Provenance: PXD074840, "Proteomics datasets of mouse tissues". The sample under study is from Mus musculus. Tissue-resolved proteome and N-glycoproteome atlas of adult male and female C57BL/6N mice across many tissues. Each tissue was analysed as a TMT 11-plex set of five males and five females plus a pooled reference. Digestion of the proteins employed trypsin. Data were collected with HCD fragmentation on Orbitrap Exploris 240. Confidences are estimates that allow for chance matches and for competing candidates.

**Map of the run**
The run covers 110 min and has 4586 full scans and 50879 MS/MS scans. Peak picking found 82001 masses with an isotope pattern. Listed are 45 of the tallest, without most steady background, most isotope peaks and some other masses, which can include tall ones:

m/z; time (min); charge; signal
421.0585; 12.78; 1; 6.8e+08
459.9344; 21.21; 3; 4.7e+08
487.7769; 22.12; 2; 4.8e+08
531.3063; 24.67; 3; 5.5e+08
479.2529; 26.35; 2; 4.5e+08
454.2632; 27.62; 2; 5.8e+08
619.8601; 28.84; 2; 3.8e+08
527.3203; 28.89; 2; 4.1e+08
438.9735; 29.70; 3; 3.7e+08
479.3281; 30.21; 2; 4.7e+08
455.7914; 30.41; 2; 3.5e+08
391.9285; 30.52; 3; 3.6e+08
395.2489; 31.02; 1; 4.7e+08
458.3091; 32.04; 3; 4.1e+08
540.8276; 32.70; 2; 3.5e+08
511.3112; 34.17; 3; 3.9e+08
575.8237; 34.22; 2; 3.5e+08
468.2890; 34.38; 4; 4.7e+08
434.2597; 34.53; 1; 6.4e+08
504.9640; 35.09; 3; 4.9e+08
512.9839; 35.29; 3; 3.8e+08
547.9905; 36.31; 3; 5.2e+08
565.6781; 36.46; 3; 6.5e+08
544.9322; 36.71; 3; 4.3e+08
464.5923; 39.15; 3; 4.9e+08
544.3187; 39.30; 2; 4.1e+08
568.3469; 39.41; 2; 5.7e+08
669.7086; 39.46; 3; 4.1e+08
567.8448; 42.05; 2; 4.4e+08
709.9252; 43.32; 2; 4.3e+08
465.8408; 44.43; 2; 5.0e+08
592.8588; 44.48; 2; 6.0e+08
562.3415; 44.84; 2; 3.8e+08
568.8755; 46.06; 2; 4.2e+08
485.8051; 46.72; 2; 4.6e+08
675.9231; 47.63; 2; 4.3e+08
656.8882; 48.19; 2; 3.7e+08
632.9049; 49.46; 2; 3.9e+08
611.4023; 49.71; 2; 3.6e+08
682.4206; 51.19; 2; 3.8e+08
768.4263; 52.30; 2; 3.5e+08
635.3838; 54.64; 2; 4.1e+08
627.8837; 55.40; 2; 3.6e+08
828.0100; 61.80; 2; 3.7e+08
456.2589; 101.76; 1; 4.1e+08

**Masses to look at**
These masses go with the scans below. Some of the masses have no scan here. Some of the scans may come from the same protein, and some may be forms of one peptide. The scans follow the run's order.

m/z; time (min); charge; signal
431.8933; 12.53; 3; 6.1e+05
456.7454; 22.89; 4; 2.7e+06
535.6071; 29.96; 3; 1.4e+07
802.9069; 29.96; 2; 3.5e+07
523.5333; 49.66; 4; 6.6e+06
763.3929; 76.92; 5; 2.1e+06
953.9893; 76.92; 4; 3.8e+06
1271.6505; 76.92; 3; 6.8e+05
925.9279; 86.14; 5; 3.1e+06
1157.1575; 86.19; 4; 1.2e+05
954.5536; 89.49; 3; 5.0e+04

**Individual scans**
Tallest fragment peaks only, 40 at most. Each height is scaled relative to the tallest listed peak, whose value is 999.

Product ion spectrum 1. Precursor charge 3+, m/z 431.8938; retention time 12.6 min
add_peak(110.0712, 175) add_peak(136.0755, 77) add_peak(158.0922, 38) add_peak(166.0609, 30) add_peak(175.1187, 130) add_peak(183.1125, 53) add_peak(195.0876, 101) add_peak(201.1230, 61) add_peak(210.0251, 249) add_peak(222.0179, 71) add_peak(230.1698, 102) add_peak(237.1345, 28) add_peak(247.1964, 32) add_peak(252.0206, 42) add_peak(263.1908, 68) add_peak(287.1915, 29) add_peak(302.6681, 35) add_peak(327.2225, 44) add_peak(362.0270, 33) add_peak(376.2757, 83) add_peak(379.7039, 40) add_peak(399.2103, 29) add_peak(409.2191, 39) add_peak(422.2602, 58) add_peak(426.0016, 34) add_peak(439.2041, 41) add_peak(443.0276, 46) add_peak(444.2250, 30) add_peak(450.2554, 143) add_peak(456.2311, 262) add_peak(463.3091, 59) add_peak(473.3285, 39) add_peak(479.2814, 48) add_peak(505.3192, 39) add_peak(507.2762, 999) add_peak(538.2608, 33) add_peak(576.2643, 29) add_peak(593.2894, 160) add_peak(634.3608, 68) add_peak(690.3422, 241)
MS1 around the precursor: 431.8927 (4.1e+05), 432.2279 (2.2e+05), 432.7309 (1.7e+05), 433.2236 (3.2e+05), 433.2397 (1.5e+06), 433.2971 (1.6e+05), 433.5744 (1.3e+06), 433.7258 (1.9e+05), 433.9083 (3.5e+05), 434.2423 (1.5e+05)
Candidate sequences:
  [+229.1629]-GYGPPHGHSR (prob. 99%)
From: Histidine-rich glycoprotein (Hrg, Q9ESB3)
Ion assignments:
110.0712 → H immonium
136.0755 → Y immonium
158.0922 → y1-NH3
175.1187 → y1
195.0876 → internal HG
230.1698 → whole tag
287.1915 → b1
399.2103 → y3
422.2602 → a2
439.2041 → y4-NH3
450.2554 → b2
456.2311 → y4
479.2814 → a3
507.2762 → b3
576.2643 → y5-NH3
593.2894 → y5
690.3422 → y6

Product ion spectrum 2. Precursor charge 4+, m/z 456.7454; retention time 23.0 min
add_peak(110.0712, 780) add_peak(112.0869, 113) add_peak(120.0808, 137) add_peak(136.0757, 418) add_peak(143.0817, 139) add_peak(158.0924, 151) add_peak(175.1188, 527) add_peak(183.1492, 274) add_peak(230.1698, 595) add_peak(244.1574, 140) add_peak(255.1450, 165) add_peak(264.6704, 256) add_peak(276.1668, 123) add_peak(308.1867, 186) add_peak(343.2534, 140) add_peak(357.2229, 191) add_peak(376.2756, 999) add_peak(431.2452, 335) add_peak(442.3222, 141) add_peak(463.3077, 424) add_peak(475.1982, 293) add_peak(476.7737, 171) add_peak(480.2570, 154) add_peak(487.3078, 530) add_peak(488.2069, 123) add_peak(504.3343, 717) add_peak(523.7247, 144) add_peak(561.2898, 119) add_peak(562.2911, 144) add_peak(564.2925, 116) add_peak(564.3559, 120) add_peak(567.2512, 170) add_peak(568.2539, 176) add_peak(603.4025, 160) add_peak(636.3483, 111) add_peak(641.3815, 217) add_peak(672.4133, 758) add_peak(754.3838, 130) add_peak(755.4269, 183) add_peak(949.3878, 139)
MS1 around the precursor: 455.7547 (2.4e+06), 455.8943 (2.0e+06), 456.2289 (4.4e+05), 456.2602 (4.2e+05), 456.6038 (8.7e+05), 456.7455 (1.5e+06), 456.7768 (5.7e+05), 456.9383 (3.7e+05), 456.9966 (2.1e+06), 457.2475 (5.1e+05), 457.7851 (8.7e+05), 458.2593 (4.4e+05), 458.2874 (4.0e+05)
Candidate sequences:
  EGTYQGHHTPIVQK[+229.1629] (prob. 60%)
From: Cytochrome c oxidase subunit 3 (mt-Co3, P00416), if the peptide is right
Ion assignments:
110.0712 → H immonium
136.0757 → Y immonium
230.1698 → whole tag
244.1574 → y2-NH3²⁺
376.2756 → y1
487.3078 → y2-NH3
504.3343 → y2
603.4025 → y3

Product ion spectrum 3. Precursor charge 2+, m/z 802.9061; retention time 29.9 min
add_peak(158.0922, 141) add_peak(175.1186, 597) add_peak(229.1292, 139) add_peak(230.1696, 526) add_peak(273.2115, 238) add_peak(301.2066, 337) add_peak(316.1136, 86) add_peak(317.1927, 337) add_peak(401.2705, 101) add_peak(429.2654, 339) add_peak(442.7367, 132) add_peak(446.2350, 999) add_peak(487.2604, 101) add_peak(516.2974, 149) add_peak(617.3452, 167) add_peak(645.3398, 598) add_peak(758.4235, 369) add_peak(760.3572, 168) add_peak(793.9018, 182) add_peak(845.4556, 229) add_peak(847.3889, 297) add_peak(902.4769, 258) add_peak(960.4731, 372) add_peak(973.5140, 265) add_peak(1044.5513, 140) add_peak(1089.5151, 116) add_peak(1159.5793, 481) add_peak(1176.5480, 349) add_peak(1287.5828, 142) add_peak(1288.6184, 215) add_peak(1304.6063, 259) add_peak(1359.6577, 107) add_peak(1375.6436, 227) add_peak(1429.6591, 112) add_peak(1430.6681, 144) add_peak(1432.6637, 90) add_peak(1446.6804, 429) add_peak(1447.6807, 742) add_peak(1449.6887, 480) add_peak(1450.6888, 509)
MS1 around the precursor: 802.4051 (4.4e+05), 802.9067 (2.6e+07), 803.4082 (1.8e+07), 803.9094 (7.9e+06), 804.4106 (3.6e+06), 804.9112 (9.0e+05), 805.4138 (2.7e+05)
Candidate sequences:
  [+229.1629]-AQSELSGAADEAAR (prob. 99%)
From: ATP synthase F(1) complex subunit delta, mitochondrial (Atp5f1d, Q9D3D9)
Ion assignments:
158.0922 → y1-NH3
175.1186 → y1
229.1292 → y2-NH3
230.1696 → whole tag
273.2115 → a1
301.2066 → b1
316.1136 → internal ADE
317.1927 → y3
401.2705 → a2
429.2654 → b2
446.2350 → y4
516.2974 → b3
617.3452 → a4
645.3398 → b4
758.4235 → b5
760.3572 → y8
793.9018 → parent-H2O²⁺
845.4556 → b6
847.3889 → y9
902.4769 → b7
960.4731 → y10
973.5140 → b8
1044.5513 → b9
1089.5151 → y11
1159.5793 → b10
1176.5480 → y12
1287.5828 → y13-NH3
1288.6184 → b11
1304.6063 → y13
1359.6577 → b12

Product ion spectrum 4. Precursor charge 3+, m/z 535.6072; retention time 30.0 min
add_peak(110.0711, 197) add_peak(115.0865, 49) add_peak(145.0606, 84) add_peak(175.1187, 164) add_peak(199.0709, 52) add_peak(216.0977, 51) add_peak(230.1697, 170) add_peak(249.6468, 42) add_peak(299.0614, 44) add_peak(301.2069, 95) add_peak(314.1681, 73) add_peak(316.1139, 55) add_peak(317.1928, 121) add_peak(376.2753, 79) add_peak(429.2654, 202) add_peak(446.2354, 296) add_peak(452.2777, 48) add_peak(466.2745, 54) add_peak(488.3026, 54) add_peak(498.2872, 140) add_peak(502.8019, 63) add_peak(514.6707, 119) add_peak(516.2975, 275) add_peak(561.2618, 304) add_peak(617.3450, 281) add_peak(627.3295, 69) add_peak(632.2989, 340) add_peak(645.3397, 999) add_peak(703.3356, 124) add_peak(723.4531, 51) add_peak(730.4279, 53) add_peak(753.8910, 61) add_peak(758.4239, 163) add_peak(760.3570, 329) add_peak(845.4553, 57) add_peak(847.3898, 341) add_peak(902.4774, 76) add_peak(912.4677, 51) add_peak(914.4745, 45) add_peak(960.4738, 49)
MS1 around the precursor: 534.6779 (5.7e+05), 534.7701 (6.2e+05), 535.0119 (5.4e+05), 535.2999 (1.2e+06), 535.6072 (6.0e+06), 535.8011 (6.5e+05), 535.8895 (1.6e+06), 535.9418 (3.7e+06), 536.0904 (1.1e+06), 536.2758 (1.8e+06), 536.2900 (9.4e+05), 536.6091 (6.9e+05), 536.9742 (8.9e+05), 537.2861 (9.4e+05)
The same neutral mass as scan 3, at another charge and at about the same time. Shared peaks include scan 3's b6, b7, y1, y3, y4, y8, y9 and y10.
Candidate sequences:
  [+229.1629]-AQSELSGAADEAAR (prob. 99%)
From: ATP synthase F(1) complex subunit delta, mitochondrial (Atp5f1d, Q9D3D9)
Ion assignments:
145.0606 → internal SG
175.1187 → y1
216.0977 → internal QS
230.1697 → whole tag
301.2069 → b1
316.1139 → internal ADE
317.1928 → y3
429.2654 → b2
446.2354 → y4
488.3026 → a3
498.2872 → b3-H2O
516.2975 → b3
561.2618 → y5
617.3450 → a4
627.3295 → b4-H2O
632.2989 → y6
645.3397 → b4
703.3356 → y7
730.4279 → a5
758.4239 → b5
760.3570 → y8
845.4553 → b6
847.3898 → y9
902.4774 → b7
960.4738 → y10

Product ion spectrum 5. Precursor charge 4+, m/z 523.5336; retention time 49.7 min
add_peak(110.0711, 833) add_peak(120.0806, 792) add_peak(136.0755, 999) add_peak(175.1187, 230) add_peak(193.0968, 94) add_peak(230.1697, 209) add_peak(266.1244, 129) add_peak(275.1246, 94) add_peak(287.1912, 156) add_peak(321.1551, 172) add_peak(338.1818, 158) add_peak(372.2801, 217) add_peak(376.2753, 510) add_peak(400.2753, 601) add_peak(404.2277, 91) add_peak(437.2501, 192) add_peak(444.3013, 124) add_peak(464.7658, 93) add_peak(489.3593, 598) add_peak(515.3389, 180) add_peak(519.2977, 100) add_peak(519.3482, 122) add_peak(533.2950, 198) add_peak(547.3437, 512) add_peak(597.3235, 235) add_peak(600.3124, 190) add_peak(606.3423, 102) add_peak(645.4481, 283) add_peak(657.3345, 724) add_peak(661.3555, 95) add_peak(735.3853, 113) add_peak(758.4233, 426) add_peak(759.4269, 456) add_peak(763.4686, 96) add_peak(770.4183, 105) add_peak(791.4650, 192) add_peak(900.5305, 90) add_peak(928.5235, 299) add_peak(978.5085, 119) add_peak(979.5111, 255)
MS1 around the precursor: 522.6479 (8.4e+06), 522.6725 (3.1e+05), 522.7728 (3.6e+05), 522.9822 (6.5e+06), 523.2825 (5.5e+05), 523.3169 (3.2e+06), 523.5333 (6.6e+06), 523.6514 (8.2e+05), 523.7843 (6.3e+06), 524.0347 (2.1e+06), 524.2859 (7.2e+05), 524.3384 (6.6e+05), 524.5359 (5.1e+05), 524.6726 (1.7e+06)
Candidate sequences:
  [+229.1629]-GLFPFHHQQIGYVYR (prob. 99%)
From: Histidine-rich glycoprotein (Hrg, Q9ESB3)
Ion assignments:
110.0711 → H immonium
120.0806 → F immonium
136.0755 → Y immonium
175.1187 → y1
230.1697 → whole tag
266.1244 → internal HQ
275.1246 → internal HH
287.1912 → b1
321.1551 → y2-NH3
338.1818 → y2
372.2801 → a2
400.2753 → b2
437.2501 → y3
464.7658 → b6²⁺
519.3482 → a3
533.2950 → b7²⁺
547.3437 → b3
597.3235 → b8²⁺
600.3124 → y4
657.3345 → y5
661.3555 → b9²⁺
763.4686 → a5
770.4183 → y6
791.4650 → b5
900.5305 → a6
928.5235 → b6
Probable co-eluting peptide: [+229.1629]-TIAQDYGVLK[+229.1629] (3+), giving y1 376.2753, b2 444.3013, y2 489.3593, b3 515.3389, y4 645.4481, b5 758.4233, b7 978.5085

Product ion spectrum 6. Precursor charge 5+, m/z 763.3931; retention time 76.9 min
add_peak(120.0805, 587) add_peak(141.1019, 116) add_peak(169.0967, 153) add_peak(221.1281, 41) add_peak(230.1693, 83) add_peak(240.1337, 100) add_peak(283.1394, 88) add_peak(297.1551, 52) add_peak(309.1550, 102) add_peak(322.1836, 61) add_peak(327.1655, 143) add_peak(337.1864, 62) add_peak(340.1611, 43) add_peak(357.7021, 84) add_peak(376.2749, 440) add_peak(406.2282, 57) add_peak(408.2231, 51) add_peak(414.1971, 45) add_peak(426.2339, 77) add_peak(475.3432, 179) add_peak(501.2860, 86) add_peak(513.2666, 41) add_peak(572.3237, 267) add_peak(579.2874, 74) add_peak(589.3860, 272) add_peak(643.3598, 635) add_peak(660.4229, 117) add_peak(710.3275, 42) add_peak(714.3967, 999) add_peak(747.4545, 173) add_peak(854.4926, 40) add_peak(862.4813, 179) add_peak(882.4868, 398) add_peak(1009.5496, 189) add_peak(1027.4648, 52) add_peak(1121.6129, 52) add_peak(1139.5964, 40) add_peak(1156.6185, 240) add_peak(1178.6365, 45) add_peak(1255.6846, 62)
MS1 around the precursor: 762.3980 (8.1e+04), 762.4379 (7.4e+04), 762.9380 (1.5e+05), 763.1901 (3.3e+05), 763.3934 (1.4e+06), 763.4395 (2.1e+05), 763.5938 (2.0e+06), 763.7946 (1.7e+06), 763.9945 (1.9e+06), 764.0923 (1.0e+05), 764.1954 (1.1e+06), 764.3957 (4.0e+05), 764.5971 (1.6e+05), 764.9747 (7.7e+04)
Candidate sequences:
  [+229.1629]-AEAAAAPAPAAGPGQMSFTFASPTQVFFDSANVK[+229.1629] (prob. 90%)
From: ATP synthase F(1) complex subunit delta, mitochondrial (Atp5f1d, Q9D3D9)
Ion assignments:
120.0805 → F immonium
141.1019 → internal AP-CO
169.0967 → internal AP
230.1693 → whole tag
240.1337 → internal AAP
283.1394 → internal PGQ
297.1551 → internal PAAG
309.1550 → internal PTQ-H2O
327.1655 → internal PTQ
337.1864 → internal APAP
340.1611 → internal GPGQ
376.2749 → y1
408.2231 → internal PAPAA
414.1971 → internal SPTQ
426.2339 → internal PTQV
475.3432 → y2
501.2860 → b3
572.3237 → b4
589.3860 → y3
643.3598 → b5
660.4229 → y4
714.3967 → b6
747.4545 → y5
854.4926 → a8
862.4813 → y6
882.4868 → b8
1009.5496 → y7
1121.6129 → b11
1139.5964 → y8-NH3
1156.6185 → y8
1178.6365 → b12
1255.6846 → y9

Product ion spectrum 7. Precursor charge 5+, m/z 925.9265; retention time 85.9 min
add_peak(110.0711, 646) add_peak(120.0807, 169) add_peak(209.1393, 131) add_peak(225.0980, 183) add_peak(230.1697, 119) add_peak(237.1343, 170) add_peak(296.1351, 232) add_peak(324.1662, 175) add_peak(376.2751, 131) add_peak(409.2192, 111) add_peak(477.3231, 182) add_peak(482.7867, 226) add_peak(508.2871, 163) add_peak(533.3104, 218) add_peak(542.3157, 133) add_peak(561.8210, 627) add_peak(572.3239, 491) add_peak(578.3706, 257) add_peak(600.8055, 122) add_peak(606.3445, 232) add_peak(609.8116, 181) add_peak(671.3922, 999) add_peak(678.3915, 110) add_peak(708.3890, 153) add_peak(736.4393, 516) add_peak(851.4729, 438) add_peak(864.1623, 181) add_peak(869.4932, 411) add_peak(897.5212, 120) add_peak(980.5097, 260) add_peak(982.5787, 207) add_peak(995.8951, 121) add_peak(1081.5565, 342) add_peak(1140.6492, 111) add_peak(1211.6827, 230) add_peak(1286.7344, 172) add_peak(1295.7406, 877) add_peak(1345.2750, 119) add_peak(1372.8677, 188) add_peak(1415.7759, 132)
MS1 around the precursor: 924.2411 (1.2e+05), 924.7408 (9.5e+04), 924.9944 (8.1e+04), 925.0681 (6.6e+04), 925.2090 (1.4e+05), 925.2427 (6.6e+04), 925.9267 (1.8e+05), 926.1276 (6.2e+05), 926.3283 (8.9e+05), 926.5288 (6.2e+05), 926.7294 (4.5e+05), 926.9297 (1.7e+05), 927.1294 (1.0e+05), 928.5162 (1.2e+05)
Candidate sequences:
  [+229.1629]-QVDVPTLTGAFGILASHVPTLQVLRPGLVVVHTEDGTTTK[+229.1629] (prob. 90%)
From: ATP synthase F(1) complex subunit delta, mitochondrial (Atp5f1d, Q9D3D9)
Ion assignments:
110.0711 → H immonium
120.0807 → F immonium
209.1393 → internal HV-CO
225.0980 → internal SH
230.1697 → whole tag
237.1343 → internal HV
296.1351 → internal ASH
324.1662 → internal SHV
376.2751 → y1
409.2192 → internal LASH
477.3231 → y2
572.3239 → b3
578.3706 → y3
600.8055 → y9-H2O²⁺
609.8116 → y9²⁺
671.3922 → b4
736.4393 → y5
851.4729 → y6
864.1623 → y22³⁺
869.4932 → b6
980.5097 → y7
982.5787 → b7
1081.5565 → y8
1140.6492 → b9
1211.6827 → b10
1286.7344 → y35³⁺
1295.7406 → y22²⁺
1345.2750 → y23²⁺
1415.7759 → b12

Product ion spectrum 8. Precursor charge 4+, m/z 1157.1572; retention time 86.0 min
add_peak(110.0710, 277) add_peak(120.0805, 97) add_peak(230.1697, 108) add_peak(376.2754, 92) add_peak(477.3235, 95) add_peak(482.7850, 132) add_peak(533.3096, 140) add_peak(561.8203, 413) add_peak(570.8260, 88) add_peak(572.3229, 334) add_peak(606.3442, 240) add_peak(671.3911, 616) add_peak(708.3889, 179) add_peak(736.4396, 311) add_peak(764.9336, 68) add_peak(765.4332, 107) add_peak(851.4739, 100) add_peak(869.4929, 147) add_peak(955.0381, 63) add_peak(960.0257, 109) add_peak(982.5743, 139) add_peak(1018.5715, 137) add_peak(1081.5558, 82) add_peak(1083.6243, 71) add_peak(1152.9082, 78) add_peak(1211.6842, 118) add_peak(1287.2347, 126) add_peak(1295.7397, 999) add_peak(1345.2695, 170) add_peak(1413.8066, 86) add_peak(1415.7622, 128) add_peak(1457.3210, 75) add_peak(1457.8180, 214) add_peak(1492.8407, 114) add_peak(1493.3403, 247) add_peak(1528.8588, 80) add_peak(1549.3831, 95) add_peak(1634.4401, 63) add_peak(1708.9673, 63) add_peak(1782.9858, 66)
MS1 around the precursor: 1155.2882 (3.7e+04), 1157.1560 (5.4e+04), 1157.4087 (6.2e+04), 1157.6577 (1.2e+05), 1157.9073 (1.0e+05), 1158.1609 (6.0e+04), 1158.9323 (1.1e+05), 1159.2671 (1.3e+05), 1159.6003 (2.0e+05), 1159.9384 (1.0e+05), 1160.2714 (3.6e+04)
The same neutral mass as scan 7, in a different charge state and at about the same time. Shared peaks include that scan's b12, y1, y2, y5, y6, y8, y22²⁺ and y23²⁺.
Candidate sequences:
  [+229.1629]-QVDVPTLTGAFGILASHVPTLQVLRPGLVVVHTEDGTTTK[+229.1629] (prob. 98%)
From: ATP synthase F(1) complex subunit delta, mitochondrial (Atp5f1d, Q9D3D9)
Ion assignments:
110.0710 → H immonium
120.0805 → F immonium
230.1697 → whole tag
376.2754 → y1
477.3235 → y2
572.3229 → b3
671.3911 → b4
736.4396 → y5
851.4739 → y6
869.4929 → b6
960.0257 → b17-H2O²⁺
982.5743 → b7
1018.5715 → b18²⁺
1081.5558 → y8
1083.6243 → b8
1152.9082 → parent-NH3⁴⁺
1211.6842 → b10
1287.2347 → y22-NH3²⁺
1295.7397 → y22²⁺
1345.2695 → y23²⁺
1413.8066 → y24²⁺
1415.7622 → b12
1457.3210 → y25²⁺
1457.8180 → y25²⁺ iso1
1492.8407 → y26²⁺
1493.3403 → y26²⁺ iso1
1528.8588 → b13
1549.3831 → y27²⁺
1634.4401 → y29²⁺
1782.9858 → y15

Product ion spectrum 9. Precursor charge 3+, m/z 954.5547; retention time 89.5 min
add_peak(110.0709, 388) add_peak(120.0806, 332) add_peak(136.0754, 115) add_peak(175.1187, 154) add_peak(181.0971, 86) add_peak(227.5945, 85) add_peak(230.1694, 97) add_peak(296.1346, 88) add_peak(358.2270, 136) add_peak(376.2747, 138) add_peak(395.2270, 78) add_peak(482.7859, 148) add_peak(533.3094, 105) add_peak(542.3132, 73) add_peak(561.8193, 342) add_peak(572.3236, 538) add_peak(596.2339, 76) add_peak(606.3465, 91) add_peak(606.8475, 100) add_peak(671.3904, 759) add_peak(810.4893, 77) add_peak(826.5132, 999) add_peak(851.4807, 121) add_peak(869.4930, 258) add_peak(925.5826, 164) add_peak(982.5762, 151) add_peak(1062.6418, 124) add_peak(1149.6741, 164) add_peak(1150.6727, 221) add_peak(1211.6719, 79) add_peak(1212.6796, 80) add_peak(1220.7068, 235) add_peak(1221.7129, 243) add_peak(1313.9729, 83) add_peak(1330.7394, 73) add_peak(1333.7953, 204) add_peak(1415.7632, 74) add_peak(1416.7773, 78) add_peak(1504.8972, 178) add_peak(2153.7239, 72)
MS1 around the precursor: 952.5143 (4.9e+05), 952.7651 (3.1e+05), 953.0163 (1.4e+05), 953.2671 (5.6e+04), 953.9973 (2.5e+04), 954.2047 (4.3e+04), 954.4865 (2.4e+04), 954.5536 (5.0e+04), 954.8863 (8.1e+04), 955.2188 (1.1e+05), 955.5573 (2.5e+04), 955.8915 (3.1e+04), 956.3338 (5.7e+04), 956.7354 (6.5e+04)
Relative to scan 7, this peptide measures about 1763.95 Da lighter. Shared peaks include that scan's b3, b4, b6, b7, b10 and b12.
Candidate sequences:
  [+229.1629]-QVDVPTLTGAFGILASHVPTLQVLR (prob. 99%)
From: ATP synthase F(1) complex subunit delta, mitochondrial (Atp5f1d, Q9D3D9)
Ion assignments:
110.0709 → H immonium
120.0806 → F immonium
175.1187 → y1
230.1694 → whole tag
296.1346 → internal ASH
358.2270 → b1
572.3236 → b3
671.3904 → b4
826.5132 → y7
851.4807 → b6-H2O
869.4930 → b6
925.5826 → y8
982.5762 → b7
1062.6418 → y9
1149.6741 → y10
1150.6727 → y10 iso1
1211.6719 → b10
1212.6796 → b10 iso1
1220.7068 → y11
1221.7129 → y11 iso1
1333.7953 → y12
1415.7632 → b12
1416.7773 → b12 iso1

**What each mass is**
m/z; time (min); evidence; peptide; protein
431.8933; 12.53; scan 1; [+229.1629]-GYGPPHGHSR; Hrg
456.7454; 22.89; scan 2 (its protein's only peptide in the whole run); EGTYQGHHTPIVQK[+229.1629] (uncertain); mt-Co3, if the peptide is right (rests on one peptide)
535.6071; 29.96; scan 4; [+229.1629]-AQSELSGAADEAAR; Atp5f1d
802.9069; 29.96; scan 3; [+229.1629]-AQSELSGAADEAAR; Atp5f1d
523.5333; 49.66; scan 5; [+229.1629]-GLFPFHHQQIGYVYR; Hrg
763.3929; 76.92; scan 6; [+229.1629]-AEAAAAPAPAAGPGQMSFTFASPTQVFFDSANVK[+229.1629]; Atp5f1d
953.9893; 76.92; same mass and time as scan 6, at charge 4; [+229.1629]-AEAAAAPAPAAGPGQMSFTFASPTQVFFDSANVK[+229.1629]; Atp5f1d
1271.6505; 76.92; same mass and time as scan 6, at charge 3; [+229.1629]-AEAAAAPAPAAGPGQMSFTFASPTQVFFDSANVK[+229.1629]; Atp5f1d
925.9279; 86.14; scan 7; [+229.1629]-QVDVPTLTGAFGILASHVPTLQVLRPGLVVVHTEDGTTTK[+229.1629]; Atp5f1d
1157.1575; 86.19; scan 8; [+229.1629]-QVDVPTLTGAFGILASHVPTLQVLRPGLVVVHTEDGTTTK[+229.1629]; Atp5f1d
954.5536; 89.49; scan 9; [+229.1629]-QVDVPTLTGAFGILASHVPTLQVLR; Atp5f1d

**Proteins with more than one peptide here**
- Scans 1 and 5: 2 peptides of Histidine-rich glycoprotein (Hrg, Q9ESB3). These scans cover residues 430-439 and 446-460 of its 525 residues.
- Scans 3, 4, 6, 7, 8 and 9: 4 peptides of ATP synthase F(1) complex subunit delta, mitochondrial (Atp5f1d, Q9D3D9). These scans cover residues 23-96 and 137-150 of its 168 residues.